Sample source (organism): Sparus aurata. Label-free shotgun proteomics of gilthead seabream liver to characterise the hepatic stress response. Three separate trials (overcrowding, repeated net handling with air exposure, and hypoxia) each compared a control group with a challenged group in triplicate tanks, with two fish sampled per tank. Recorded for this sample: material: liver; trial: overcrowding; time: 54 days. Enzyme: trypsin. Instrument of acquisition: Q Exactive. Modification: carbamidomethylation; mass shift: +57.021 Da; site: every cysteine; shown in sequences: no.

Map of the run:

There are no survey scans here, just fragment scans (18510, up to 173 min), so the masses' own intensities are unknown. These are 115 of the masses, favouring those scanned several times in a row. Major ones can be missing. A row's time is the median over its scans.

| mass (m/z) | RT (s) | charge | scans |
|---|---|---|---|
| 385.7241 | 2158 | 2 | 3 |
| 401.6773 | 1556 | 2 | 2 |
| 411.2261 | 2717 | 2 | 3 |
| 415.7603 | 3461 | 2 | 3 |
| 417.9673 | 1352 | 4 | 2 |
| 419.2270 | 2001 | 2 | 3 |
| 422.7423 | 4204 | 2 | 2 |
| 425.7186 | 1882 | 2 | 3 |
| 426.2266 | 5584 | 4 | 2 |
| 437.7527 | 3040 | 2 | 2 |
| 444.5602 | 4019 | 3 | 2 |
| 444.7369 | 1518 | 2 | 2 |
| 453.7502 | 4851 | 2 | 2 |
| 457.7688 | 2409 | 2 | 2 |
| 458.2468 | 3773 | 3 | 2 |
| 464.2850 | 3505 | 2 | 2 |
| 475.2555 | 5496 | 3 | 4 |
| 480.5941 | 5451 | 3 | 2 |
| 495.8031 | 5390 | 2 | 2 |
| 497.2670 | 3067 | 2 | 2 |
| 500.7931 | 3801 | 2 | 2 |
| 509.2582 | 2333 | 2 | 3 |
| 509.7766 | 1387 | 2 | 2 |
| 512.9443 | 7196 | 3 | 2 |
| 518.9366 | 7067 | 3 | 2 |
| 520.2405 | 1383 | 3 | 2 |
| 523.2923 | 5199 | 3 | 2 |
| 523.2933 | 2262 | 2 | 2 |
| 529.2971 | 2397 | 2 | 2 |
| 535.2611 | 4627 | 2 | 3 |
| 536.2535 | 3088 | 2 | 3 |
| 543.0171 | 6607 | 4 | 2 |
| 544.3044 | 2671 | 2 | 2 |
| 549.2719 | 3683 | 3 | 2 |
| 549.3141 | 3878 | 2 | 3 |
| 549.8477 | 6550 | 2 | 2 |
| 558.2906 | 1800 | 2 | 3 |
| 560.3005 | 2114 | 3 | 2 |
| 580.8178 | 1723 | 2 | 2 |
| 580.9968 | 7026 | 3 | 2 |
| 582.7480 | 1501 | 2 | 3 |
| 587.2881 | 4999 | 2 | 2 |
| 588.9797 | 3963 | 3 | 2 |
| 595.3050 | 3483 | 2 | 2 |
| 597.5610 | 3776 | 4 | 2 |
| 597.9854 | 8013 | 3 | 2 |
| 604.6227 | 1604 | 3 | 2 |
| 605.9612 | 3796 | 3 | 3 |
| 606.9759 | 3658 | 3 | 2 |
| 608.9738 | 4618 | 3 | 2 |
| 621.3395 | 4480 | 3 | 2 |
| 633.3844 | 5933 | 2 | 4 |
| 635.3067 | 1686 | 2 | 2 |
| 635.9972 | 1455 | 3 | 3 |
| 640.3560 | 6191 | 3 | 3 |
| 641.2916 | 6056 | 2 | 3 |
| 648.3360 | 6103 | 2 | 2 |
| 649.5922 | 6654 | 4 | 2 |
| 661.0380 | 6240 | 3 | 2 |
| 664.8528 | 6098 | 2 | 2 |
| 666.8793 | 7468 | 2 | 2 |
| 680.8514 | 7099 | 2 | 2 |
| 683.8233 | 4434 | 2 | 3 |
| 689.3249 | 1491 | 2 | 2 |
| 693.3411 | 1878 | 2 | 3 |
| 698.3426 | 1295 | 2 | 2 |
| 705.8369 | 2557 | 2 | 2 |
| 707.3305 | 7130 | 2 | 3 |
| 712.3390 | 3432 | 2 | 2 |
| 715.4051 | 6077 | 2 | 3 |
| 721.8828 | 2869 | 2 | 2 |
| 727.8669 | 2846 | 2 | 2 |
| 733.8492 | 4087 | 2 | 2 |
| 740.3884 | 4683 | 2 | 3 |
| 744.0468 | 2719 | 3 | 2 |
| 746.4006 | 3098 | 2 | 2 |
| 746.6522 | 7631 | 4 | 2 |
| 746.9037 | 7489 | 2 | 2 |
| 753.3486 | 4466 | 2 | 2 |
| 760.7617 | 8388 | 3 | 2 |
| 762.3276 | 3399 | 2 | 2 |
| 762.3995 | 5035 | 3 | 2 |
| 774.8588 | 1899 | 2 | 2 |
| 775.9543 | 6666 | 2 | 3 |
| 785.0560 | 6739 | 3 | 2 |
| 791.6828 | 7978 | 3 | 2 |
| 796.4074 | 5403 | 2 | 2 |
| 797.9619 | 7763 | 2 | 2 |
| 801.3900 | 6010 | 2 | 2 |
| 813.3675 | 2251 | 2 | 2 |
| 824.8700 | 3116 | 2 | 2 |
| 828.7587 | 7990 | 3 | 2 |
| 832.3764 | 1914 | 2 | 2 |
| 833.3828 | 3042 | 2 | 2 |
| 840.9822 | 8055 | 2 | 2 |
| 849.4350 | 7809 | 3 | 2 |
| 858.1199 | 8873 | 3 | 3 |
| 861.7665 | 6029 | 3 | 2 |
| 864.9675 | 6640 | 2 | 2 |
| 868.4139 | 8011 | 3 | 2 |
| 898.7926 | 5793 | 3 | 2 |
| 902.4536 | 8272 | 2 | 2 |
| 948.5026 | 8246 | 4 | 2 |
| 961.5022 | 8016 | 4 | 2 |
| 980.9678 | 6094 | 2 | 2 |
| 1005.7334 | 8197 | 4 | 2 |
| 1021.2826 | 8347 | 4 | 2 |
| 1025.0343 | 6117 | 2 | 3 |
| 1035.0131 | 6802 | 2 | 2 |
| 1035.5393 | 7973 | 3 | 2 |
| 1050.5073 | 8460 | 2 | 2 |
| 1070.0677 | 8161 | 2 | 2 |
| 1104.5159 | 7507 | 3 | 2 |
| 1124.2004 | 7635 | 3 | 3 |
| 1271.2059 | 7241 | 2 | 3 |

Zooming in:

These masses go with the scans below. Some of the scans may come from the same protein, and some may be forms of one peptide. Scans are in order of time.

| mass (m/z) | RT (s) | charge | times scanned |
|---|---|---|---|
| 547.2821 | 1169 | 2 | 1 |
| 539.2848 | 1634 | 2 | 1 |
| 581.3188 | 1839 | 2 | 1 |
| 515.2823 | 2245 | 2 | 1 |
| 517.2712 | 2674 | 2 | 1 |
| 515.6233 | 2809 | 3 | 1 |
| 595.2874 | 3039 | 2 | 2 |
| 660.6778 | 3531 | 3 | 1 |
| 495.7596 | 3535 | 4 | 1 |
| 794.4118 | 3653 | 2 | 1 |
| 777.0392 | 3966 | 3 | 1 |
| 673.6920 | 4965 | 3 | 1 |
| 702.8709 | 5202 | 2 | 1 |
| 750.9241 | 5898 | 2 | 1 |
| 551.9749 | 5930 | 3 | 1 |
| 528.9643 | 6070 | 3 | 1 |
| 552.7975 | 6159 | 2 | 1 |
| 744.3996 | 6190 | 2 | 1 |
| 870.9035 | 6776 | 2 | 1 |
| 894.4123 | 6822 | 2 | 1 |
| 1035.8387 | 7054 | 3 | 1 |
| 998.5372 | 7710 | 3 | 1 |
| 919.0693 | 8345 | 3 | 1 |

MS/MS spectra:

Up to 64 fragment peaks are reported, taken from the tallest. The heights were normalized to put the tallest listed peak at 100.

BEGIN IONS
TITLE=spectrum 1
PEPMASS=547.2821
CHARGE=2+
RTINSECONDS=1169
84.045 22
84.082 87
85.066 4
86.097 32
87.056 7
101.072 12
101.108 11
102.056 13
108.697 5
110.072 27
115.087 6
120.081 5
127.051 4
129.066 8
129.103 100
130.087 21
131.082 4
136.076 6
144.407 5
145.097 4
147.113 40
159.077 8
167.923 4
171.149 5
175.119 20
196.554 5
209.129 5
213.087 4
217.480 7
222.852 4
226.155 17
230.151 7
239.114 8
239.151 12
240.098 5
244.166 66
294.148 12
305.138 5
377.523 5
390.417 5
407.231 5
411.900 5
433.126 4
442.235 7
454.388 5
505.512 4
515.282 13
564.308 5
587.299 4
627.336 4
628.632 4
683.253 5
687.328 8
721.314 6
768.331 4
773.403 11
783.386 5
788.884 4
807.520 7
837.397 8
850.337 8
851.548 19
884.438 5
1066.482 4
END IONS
Candidate sequences:
  KQSVEDIM(ox)K (prob. 98%)
From: Phosphoglucomutase 1 (efcab7, A0A671W698)
Peak assignments: immonium E-H2O (84.05), immonium K-NH3 (84.08), immonium L/I (86.10), immonium Q (101.07), a1 (101.11), immonium E (102.06), y1-H2O (129.10), y1-NH3 (130.09), y1 (147.11), y2-CH4SO (230.15), b2-H2O (239.15), y2 (294.15), y3 (407.23), precursor-CH4SO^2+ (515.28), y5-CH4SO (587.30), b6 (687.33), y7-CH4SO (773.40), b7-NH3 (783.39), y7 (837.40)

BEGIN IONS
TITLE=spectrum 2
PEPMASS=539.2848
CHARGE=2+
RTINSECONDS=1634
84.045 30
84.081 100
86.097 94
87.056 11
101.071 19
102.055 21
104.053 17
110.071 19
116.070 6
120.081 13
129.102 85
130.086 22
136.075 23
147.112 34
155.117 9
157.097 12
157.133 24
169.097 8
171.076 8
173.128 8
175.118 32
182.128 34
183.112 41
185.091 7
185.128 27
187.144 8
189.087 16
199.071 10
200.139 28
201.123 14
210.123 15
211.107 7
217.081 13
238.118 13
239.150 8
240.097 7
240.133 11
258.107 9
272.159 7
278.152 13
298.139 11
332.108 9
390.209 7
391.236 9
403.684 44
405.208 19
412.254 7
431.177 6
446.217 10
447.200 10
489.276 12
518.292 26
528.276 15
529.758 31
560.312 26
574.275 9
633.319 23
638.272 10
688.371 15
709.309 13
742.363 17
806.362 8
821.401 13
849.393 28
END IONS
Compared with scan 1, the neutral mass is about 15.99 Da lighter. Shared peaks include that scan's y1. Moved by the same mass: that scan's y2 to 278.15, y3 to 391.24, y7 to 821.40.
Candidate sequences:
  KQSVEDIMK (prob. 99%)
From: Phosphoglucomutase 1 (efcab7, A0A671W698)
Peak assignments: immonium E-H2O (84.05), immonium K-NH3 (84.08), immonium L/I (86.10), immonium Q (101.07), immonium E (102.06), immonium M (104.05), y1-H2O (129.10), y1-NH3 (130.09), y1 (147.11), b2-H2O (239.15), b2-NH3 (240.13), y2 (278.15), y3 (391.24), y7 (821.40)
Another precursor seems to contribute: QVSEDLTER [z=2] - y1 (175.12), y3 (405.21), y4 (518.29), y5 (633.32), y7 (849.39)

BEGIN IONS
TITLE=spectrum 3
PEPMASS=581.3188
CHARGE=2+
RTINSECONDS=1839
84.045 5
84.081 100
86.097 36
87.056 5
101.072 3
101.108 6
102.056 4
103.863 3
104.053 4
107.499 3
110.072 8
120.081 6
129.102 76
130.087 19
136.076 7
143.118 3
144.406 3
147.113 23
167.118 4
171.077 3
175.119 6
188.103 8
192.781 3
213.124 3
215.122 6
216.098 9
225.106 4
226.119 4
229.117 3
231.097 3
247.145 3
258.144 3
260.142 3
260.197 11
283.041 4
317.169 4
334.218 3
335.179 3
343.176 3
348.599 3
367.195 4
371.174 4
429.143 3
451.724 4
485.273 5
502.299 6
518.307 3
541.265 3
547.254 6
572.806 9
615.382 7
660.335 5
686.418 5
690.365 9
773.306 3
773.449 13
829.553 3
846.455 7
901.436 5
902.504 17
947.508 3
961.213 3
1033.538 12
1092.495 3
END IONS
Candidate sequences:
  KMESALNQLK (prob. 99%)
From: Transaldolase (TALDO1, A0A671TRA6)
Peak assignments: immonium E-H2O (84.05), immonium K-NH3 (84.08), immonium L/I (86.10), immonium N (87.06), immonium Q (101.07), a1 (101.11), immonium E (102.06), immonium M (104.05), y1-H2O (129.10), y1-NH3 (130.09), y1 (147.11), b2 (260.14), y2 (260.20), b3-H2O (371.17), b8^2+ (451.72), y4-NH3 (485.27), y4 (502.30), b5 (547.25), precursor-NH3^2+ (572.81), y5 (615.38), b6 (660.34), y6 (686.42), y7 (773.45), y8 (902.50), y9 (1033.54)

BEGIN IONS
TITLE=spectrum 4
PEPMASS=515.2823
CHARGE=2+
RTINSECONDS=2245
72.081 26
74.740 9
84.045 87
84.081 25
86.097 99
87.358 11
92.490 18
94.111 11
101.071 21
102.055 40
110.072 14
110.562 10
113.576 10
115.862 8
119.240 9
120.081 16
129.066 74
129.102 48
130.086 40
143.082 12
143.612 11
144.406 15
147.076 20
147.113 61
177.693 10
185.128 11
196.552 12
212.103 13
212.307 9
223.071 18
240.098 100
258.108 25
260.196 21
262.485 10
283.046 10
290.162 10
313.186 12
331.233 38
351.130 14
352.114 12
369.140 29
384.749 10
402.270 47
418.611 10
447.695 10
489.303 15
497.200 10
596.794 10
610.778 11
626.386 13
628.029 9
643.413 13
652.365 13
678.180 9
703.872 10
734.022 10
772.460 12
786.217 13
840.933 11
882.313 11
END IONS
Candidate sequences:
  EQEQLAALK (prob. 99%)
From: ATPase inhibitor, mitochondrial (ATPIF1, A0A2D1CHA9)
Peak assignments: immonium E-H2O (84.05), immonium K-NH3 (84.08), immonium L/I (86.10), immonium Q (101.07), a1 (102.06), y1-H2O (129.10), y1-NH3 (130.09), int(AA) (143.08), y1 (147.11), int(LA) (185.13), b2-H2O (240.10), b2 (258.11), y2 (260.20), int(QLA) (313.19), y3 (331.23), b3-H2O (369.14), y4 (402.27), b4-H2O (497.20), y6-NH3 (626.39), y6 (643.41), y7 (772.46)

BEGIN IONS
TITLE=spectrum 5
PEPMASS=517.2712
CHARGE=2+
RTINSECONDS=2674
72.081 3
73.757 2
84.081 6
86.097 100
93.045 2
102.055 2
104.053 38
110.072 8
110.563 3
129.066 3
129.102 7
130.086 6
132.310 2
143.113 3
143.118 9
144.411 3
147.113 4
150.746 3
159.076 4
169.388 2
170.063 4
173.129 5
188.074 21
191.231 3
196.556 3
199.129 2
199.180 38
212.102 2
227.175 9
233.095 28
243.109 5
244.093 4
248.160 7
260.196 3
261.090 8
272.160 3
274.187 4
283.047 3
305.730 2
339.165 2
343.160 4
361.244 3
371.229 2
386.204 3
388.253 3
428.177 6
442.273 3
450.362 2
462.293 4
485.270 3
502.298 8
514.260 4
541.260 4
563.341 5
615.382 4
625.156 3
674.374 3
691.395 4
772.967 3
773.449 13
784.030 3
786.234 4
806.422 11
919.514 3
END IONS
Relative to scan 3, this peptide measures about 128.10 Da lighter. Shared peaks include that scan's y1, y2, y4, y5 and y7.
Candidate sequences:
  MESALNQLK (prob. 99%)
From: Transaldolase (TALDO1, A0A671TRA6)
Peak assignments: immonium K-NH3 (84.08), immonium L/I (86.10), immonium E (102.06), immonium M (104.05), y1-H2O (129.10), y1-NH3 (130.09), y1 (147.11), int(SA) (159.08), a2 (233.10), int(NQ) (243.11), y2 (260.20), b2 (261.09), int(SAL) (272.16), y3-NH3 (371.23), int(SALN) (386.20), y3 (388.25), y4-NH3 (485.27), y4 (502.30), y5 (615.38), y7 (773.45)
Another precursor seems to contribute: LLDQTTLTK [z=2] - b2 (227.18), y2 (248.16), y3 (361.24), y4 (462.29), y5 (563.34), y6 (691.40), y7 (806.42), y8 (919.51)

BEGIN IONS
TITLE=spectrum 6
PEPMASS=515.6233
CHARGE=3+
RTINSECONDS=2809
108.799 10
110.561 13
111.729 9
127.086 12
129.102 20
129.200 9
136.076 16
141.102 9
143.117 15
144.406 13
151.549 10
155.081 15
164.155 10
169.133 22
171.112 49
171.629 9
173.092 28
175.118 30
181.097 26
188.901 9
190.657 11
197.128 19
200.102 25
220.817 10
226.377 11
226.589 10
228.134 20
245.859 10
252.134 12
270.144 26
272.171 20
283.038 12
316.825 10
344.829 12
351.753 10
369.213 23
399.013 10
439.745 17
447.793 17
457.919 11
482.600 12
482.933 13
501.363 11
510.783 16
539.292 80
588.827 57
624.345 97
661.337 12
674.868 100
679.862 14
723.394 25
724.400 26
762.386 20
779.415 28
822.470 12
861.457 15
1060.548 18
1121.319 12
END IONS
Candidate sequences:
  VPTAVGAAVTYSRPR (prob. 99%)
From: ATP synthase subunit g (ATP5L, A0A0F6MX16)
Peak assignments: immonium Y (136.08), int(AV-CO) (143.12), int(TA-H2O) (155.08), a2 (169.13), int(AV) (171.11), int(TA) (173.09), y1 (175.12), b2 (197.13), int(GAA) (200.10), int(AVG) (228.13), int(PTA-H2O) (252.13), int(PTA) (270.14), y2 (272.17), b4 (369.21), y7^2+ (439.75), y14^3+ (482.60), y14^3+ M+1 (482.93), y9^2+ (510.78), y10^2+ (539.29), y11^2+ (588.83), y12^2+ (624.35), y5-NH3 (661.34), y13^2+ (674.87), y14^2+ (723.39), y6-NH3 (762.39), y6 (779.42), y7-NH3 (861.46), y10-NH3 (1060.55)

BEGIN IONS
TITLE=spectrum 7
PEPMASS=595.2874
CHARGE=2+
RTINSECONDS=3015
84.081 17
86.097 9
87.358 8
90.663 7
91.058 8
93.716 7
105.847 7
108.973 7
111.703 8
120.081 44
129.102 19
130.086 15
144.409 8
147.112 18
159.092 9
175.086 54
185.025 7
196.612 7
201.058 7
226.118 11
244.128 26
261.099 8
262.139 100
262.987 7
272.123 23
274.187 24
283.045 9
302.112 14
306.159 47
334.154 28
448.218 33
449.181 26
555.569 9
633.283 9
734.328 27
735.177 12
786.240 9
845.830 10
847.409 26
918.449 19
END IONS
Candidate sequences:
  DGVALTDEDVR (prob. 99%)
From: Thymidine phosphorylase (TYMP, A0A671W9R7)
Peak assignments: immonium L/I (86.10), a3 (244.13), b3 (272.12), y2 (274.19), y5 (633.28), y6 (734.33), y7 (847.41), y8 (918.45)

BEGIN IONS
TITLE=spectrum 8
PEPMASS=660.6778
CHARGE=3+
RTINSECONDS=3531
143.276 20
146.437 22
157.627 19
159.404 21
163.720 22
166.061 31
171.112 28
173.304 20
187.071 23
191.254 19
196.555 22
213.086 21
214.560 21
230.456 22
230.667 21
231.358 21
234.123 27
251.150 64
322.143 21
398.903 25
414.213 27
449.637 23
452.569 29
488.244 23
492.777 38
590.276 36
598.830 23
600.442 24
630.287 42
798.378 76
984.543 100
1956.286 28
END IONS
Candidate sequences:
  LHYESPAPTPDQIDRLK (prob. 90%)
From: Thymidine phosphorylase (TYMP, A0A671W9R7)
Peak assignments: b2 (251.15), b3 (414.21), y8^2+ (492.78), b5 (630.29), b7 (798.38), y8 (984.54)

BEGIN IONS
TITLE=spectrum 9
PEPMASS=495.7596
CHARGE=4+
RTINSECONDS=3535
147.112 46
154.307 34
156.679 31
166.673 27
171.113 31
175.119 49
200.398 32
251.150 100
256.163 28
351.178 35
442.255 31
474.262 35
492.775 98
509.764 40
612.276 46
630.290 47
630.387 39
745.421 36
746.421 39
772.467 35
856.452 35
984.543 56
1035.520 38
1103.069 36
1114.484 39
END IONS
Same neutral mass as scan 8, at another charge and at about the same time. Recurring here: scan 8's b2, b5, y8 and y8^2+.
Candidate sequences:
  LHYESPAPTPDQIDRLK (prob. 90%)
From: Thymidine phosphorylase (TYMP, A0A671W9R7)
Peak assignments: y1 (147.11), b2 (251.15), y8^2+ (492.78), b5-H2O (612.28), b5 (630.29), y6 (772.47), y8 (984.54)

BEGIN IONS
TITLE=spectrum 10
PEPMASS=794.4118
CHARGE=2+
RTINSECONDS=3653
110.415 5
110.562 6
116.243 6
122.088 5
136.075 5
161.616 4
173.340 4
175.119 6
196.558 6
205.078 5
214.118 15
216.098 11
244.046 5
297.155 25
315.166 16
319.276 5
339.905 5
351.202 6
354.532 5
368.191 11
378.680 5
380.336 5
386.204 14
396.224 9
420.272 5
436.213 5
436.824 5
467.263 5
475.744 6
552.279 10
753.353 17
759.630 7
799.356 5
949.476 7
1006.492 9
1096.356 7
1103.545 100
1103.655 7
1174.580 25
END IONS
Candidate sequences:
  VNTVAPGPVSGTEGFR (prob. 99%)
From: Peroxisomal 2,4-dienoyl-CoA reductase [(3E)-enoyl-CoA-producing] (DECR2, A0A671WMU6)
Peak assignments: y1 (175.12), b2 (214.12), int(NT) (216.10), b3-H2O (297.16), b3 (315.17), int(PGPV) (351.20), int(NTVA) (386.20), b4-H2O (396.22), b5-H2O (467.26), y11^2+ (552.28), y7 (753.35), y9 (949.48), y10 (1006.49), y11 (1103.55), y12 (1174.58)

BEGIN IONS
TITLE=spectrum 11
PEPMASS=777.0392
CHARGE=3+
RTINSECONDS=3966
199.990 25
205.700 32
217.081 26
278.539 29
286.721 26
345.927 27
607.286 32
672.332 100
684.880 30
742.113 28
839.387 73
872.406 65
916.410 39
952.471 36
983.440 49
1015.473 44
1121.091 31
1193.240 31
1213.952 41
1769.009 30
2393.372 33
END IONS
Candidate sequences:
  TDAQYSHLVQSVQAEGPEGGQK (prob. 60%)
  something unlisted (prob. 40%)
From: phosphoethanolamine N-methyltransferase (pmt, A0A671VYI3), if the peptide is right
Peak assignments: b2 (217.08), y7 (672.33), y9 (872.41), b8 (916.41), y10-NH3 (983.44), b9 (1015.47)

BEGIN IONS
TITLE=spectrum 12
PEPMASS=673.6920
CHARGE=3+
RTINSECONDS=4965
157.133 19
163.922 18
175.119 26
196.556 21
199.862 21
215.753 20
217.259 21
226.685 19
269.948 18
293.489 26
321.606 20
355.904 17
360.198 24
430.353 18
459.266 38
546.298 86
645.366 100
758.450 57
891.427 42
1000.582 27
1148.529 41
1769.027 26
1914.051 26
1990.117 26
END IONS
Candidate sequences:
  AGEPVNHSVGAELLVSVGQR (prob. 90%)
From: Thymidine phosphorylase (TYMP, A0A671W9R7)
Peak assignments: y1 (175.12), y3 (360.20), y4 (459.27), y5 (546.30), y6 (645.37), y7 (758.45), b9 (891.43), y9 (1000.58), b12 (1148.53)

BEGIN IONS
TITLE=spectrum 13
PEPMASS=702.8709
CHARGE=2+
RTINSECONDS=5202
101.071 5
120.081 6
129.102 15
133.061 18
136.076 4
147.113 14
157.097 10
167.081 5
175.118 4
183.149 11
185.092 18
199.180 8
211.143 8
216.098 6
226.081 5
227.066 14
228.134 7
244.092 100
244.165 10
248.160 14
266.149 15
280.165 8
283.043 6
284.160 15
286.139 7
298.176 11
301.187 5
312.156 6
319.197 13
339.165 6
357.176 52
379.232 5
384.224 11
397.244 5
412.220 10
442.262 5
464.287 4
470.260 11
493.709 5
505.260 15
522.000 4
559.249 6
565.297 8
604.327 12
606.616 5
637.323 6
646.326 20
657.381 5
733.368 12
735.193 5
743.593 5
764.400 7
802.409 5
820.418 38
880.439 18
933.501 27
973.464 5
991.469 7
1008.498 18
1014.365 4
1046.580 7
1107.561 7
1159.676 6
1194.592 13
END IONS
Candidate sequences:
  LPSVQFEVADATK (prob. 99%)
From: phosphoethanolamine N-methyltransferase (pmt, A0A671VYI3)
Peak assignments: immonium Q (101.07), immonium F (120.08), y1-H2O (129.10), y1 (147.11), a2 (183.15), b2 (211.14), y2 (248.16), int(PSV-H2O) (266.15), b3-H2O (280.17), int(PSV) (284.16), int(VAD) (286.14), b3 (298.18), y3-H2O (301.19), y3 (319.20), int(VADA) (357.18), b4-H2O (379.23), b4 (397.24), int(PSVQ) (412.22), y5 (505.26), y6 (604.33), y12-H2O^2+ (637.32), y12^2+ (646.33), y7 (733.37), y8 (880.44), y9-NH3 (991.47), y9 (1008.50), y10 (1107.56), y11 (1194.59)

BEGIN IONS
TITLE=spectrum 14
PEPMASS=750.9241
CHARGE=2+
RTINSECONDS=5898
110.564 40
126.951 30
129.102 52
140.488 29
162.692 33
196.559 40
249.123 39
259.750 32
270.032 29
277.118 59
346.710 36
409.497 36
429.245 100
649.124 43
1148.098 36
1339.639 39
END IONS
Candidate sequences:
  EFVDLLNLKPGQK (prob. 60%)
  something unlisted (prob. 40%)
From: phosphoethanolamine N-methyltransferase (pmt, A0A671VYI3), if the peptide is right
Peak assignments: y1-H2O (129.10), a2 (249.12), b2 (277.12), y4 (429.25)

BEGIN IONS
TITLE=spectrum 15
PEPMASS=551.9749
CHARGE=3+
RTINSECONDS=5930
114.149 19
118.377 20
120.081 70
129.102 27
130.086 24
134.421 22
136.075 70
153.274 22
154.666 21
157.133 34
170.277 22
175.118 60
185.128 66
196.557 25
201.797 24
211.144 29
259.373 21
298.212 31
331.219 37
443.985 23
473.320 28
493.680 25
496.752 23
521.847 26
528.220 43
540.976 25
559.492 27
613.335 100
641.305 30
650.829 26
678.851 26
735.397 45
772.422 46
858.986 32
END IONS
Candidate sequences:
  IALMPLLQAEQDRR (prob. 90%)
From: NADH dehydrogenase [ubiquinone] 1 alpha subcomplex subunit 13 (NDUFA13, A0A0F6MWZ1)
Peak assignments: a2 (157.13), y1 (175.12), b2 (185.13), b3 (298.21), y2 (331.22), y10^2+ (613.34), y11^2+ (678.85), y12^2+ (735.40)

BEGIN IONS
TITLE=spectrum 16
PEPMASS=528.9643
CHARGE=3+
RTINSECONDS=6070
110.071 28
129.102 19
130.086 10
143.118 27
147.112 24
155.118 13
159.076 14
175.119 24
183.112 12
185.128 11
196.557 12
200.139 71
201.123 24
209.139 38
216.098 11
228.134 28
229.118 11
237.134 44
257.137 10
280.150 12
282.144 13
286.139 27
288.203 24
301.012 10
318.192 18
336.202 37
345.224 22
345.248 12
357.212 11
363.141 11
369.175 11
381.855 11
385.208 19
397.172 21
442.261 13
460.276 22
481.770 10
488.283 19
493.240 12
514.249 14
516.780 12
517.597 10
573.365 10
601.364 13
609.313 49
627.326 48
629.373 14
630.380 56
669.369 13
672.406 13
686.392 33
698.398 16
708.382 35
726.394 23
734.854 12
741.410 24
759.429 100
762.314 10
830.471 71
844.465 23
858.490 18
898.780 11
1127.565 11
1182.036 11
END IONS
Candidate sequences:
  HVVFGSVVEGLDVVK picked at isotope +1 (prob. 90%)
From: Peptidyl-prolyl cis-trans isomerase (LOC115592637, A0A671YP63)
Peak assignments: immonium H (110.07), y1-H2O (129.10), y1-NH3 (130.09), y1 (147.11), int(VE-CO) (201.12), a2 (209.14), int(VE) (229.12), b2 (237.13), int(VEG) (286.14), b3-H2O (318.19), b3 (336.20), y3 (345.25), int(VVEG) (385.21), y4-H2O (442.26), y4 (460.28), y5 (573.37), b6-H2O (609.31), b6 (627.33), y6 (630.38), a7 (698.40), b7-H2O (708.38), b7 (726.39), y7-H2O (741.41), y7 (759.43), y8 (858.49)

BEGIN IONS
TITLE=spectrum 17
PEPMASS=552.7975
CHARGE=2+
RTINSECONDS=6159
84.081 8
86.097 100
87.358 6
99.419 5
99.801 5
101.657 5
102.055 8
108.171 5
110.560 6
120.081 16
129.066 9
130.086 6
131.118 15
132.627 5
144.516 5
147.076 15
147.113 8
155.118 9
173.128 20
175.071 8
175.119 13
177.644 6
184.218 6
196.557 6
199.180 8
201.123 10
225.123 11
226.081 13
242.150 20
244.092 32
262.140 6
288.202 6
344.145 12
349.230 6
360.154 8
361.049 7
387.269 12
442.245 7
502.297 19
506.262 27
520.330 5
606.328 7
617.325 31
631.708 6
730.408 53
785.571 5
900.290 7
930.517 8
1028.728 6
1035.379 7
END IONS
Candidate sequences:
  SSSILDDVLR (prob. 99%)
From: Fibrinogen gamma chain (FGG, A0A671YIN0)
Peak assignments: immonium L/I (86.10), a2 (147.08), int(SI-CO) (173.13), b2 (175.07), y1 (175.12), int(SI) (201.12), b3-H2O (244.09), y2 (288.20), int(LDD) (344.15), y3 (387.27), y4 (502.30), y5 (617.33), y6 (730.41), y8 (930.52)

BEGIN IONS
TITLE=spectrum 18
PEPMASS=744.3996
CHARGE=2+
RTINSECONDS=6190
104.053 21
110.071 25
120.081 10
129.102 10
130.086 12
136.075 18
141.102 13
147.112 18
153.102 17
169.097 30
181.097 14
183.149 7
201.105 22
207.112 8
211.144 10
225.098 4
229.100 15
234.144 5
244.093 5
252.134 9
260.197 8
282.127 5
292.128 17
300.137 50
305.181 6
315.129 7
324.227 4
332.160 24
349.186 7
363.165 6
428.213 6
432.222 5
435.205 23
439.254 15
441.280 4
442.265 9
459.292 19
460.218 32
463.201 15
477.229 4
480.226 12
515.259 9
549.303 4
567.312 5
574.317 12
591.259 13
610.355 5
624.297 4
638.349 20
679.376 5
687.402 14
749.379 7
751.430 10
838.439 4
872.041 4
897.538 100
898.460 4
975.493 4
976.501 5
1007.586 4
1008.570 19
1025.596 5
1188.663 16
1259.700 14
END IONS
Candidate sequences:
  MPAYQPLLDQAIK (prob. 99%)
From: Transaldolase (TALDO1, A0A671TRA6)
Peak assignments: immonium M (104.05), y1-H2O (129.10), y1-NH3 (130.09), immonium Y (136.08), int(PA-CO) (141.10), y1 (147.11), int(PA) (169.10), int(PL-CO) (183.15), a2 (201.11), int(PL) (211.14), b2 (229.10), int(DQ) (244.09), y2 (260.20), b3-H2O (282.13), int(YQ) (292.13), b3 (300.14), int(DQA) (315.13), int(PLL) (324.23), int(PAY) (332.16), int(AYQ) (363.17), int(LDQA) (428.21), a4 (435.21), int(PLLD) (439.25), y4-H2O (441.28), y4-NH3 (442.27), y4 (459.29), int(PAYQ) (460.22), b4 (463.20), int(PLLDQ) (567.31), y5 (574.32), b5 (591.26), int(PLLDQA) (638.35), y6 (687.40), y8 (897.54), y9-H2O (1007.59), y9-NH3 (1008.57), y9 (1025.60), y10 (1188.66), y11 (1259.70)

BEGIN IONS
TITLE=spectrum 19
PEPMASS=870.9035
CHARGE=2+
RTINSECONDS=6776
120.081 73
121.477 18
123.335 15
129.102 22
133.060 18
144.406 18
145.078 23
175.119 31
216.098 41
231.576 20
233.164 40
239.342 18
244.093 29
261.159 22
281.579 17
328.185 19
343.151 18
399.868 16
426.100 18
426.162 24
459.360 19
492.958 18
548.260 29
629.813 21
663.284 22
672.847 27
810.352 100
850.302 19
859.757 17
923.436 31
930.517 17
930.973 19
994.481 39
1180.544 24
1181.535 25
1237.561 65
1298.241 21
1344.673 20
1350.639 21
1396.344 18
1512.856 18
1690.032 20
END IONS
Candidate sequences:
  LFDQGGEAIFDQMNR (prob. 99%)
From: Complex III subunit 9 (UQCR10, A0A0F6MX30)
Peak assignments: immonium F (120.08), y1 (175.12), int(DQ-CO) (216.10), a2 (233.16), int(DQ) (244.09), b2 (261.16), y4 (548.26), y5 (663.28), y6 (810.35), y7 (923.44), y8 (994.48), y10 (1180.54), y11 (1237.56)

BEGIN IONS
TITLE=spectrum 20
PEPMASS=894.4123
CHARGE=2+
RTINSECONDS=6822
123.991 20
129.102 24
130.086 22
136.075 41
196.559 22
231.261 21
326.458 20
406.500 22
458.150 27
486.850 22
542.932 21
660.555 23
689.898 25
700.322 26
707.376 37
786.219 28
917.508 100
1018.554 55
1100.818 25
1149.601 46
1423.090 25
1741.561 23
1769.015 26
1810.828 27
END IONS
Candidate sequences:
  DGSTDYMTPLGMSSVVK (prob. 90%)
From: Renalase, FAD-dependent amine oxidase (RNLS, A0A671XG29)
Peak assignments: y1-H2O (129.10), y1-NH3 (130.09), immonium Y (136.08), b5-H2O (458.15), y7 (707.38), y9 (917.51), y10 (1018.55), y11 (1149.60)

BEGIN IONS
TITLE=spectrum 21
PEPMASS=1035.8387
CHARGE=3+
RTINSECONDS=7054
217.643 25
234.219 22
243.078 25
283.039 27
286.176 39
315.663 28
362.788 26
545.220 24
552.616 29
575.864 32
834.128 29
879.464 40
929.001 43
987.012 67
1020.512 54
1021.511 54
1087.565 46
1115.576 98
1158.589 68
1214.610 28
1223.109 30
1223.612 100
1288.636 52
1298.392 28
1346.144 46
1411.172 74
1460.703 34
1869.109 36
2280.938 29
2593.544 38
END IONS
Candidate sequences:
  SVVEDMESGTVDVSAARPGSQSISGLLEER (prob. 60%)
  something unlisted (prob. 40%)
From: NADPH:adrenodoxin oxidoreductase, mitochondrial (FDXR, A0A671XEK1), if the peptide is right
Peak assignments: b3 (286.18), y17^2+ (879.46), y18^2+ (929.00), y23^2+ (1158.59), y24-NH3^2+ (1214.61), y24^2+ (1223.11), y25^2+ (1288.64), y26^2+ (1346.14)

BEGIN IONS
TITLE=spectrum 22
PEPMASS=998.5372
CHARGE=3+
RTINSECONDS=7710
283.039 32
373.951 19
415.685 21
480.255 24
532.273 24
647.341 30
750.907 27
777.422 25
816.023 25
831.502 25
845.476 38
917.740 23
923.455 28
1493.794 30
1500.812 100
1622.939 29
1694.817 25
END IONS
Candidate sequences:
  GLAHTGGTLDKLESIPGFNINQSAAQILK (prob. 60%)
  something unlisted (prob. 40%)
From: Thymidine phosphorylase (TYMP, A0A671W9R7), if the peptide is right
Peak assignments: b5 (480.26), b13^2+ (647.34), y14^2+ (750.91), b10 (923.46), b15 (1493.79), y14 (1500.81)

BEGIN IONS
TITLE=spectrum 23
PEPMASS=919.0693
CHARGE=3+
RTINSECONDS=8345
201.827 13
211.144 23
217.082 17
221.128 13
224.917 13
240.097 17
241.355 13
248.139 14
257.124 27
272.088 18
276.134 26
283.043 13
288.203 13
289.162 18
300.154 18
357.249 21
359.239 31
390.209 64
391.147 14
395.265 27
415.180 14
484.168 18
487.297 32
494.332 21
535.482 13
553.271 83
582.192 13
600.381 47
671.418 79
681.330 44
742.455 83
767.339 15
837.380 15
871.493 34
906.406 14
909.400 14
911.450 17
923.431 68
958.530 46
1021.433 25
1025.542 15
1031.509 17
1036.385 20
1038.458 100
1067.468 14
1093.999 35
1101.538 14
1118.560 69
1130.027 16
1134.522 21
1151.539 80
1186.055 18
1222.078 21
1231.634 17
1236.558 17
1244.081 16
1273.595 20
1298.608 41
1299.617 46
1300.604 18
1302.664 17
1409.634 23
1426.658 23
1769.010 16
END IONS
Candidate sequences:
  SSDTENGFDTFQQFLDNQQYTNR (prob. 90%)
From: phosphoethanolamine N-methyltransferase (pmt, A0A671VYI3)
Peak assignments: b3-H2O (272.09), y2 (289.16), y3 (390.21), b4 (391.15), y4 (553.27), y5 (681.33), y7-NH3 (906.41), y7 (923.43), y8-NH3 (1021.43), b10-H2O (1036.39), y8 (1038.46), y9-NH3 (1134.52), y9 (1151.54), y10 (1298.61), y10 M+1 (1299.62), y11-NH3 (1409.63), y11 (1426.66)

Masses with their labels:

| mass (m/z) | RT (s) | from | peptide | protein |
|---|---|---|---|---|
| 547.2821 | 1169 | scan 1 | KQSVEDIM(ox)K | efcab7 |
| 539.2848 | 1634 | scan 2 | KQSVEDIMK | efcab7 |
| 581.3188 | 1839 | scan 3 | KMESALNQLK | TALDO1 |
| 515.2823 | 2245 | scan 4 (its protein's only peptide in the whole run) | EQEQLAALK | ATPIF1 (rests on one peptide) |
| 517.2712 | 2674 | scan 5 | MESALNQLK | TALDO1 |
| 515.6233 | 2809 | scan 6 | VPTAVGAAVTYSRPR | ATP5L |
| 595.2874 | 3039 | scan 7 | DGVALTDEDVR | TYMP |
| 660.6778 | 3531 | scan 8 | LHYESPAPTPDQIDRLK | TYMP |
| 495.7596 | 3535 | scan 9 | LHYESPAPTPDQIDRLK | TYMP |
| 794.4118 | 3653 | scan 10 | VNTVAPGPVSGTEGFR | DECR2 |
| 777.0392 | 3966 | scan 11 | TDAQYSHLVQSVQAEGPEGGQK (uncertain) | pmt, if the peptide is right |
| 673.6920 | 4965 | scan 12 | AGEPVNHSVGAELLVSVGQR | TYMP |
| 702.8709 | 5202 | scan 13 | LPSVQFEVADATK | pmt |
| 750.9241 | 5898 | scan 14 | EFVDLLNLKPGQK (uncertain) | pmt, if the peptide is right |
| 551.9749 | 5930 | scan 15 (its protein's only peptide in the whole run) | IALMPLLQAEQDRR | NDUFA13 (rests on one peptide) |
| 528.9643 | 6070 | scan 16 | HVVFGSVVEGLDVVK picked at isotope +1 | Peptidyl-prolyl cis-trans isomerase (A0A671YP63) |
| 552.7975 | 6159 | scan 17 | SSSILDDVLR | FGG |
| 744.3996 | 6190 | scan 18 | MPAYQPLLDQAIK | TALDO1 |
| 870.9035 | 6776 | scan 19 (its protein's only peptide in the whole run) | LFDQGGEAIFDQMNR | UQCR10 (rests on one peptide) |
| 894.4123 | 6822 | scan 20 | DGSTDYMTPLGMSSVVK | RNLS |
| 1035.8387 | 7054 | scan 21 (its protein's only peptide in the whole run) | SVVEDMESGTVDVSAARPGSQSISGLLEER (uncertain) | FDXR, if the peptide is right (rests on one peptide) |
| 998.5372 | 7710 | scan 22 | GLAHTGGTLDKLESIPGFNINQSAAQILK (uncertain) | TYMP, if the peptide is right |
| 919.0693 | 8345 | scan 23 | SSDTENGFDTFQQFLDNQQYTNR | pmt |

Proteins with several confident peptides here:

- Scans 3, 5 and 18: 3 peptides of Transaldolase (TALDO1, A0A671TRA6). These scans cover residues 11-20 and 56-68 of its 339 residues.
- Scans 7, 8, 9 and 12: 3 peptides of Thymidine phosphorylase (TYMP, A0A671W9R7). These scans cover residues 47-57, 434-453 and 463-479 of its 505 residues. Scan 22 may belong here too.
- Scans 13 and 23: 2 peptides of phosphoethanolamine N-methyltransferase (pmt, A0A671VYI3). These scans cover residues 227-249 and 330-342 of its 492 residues. Scans 11 and 14 may belong here too.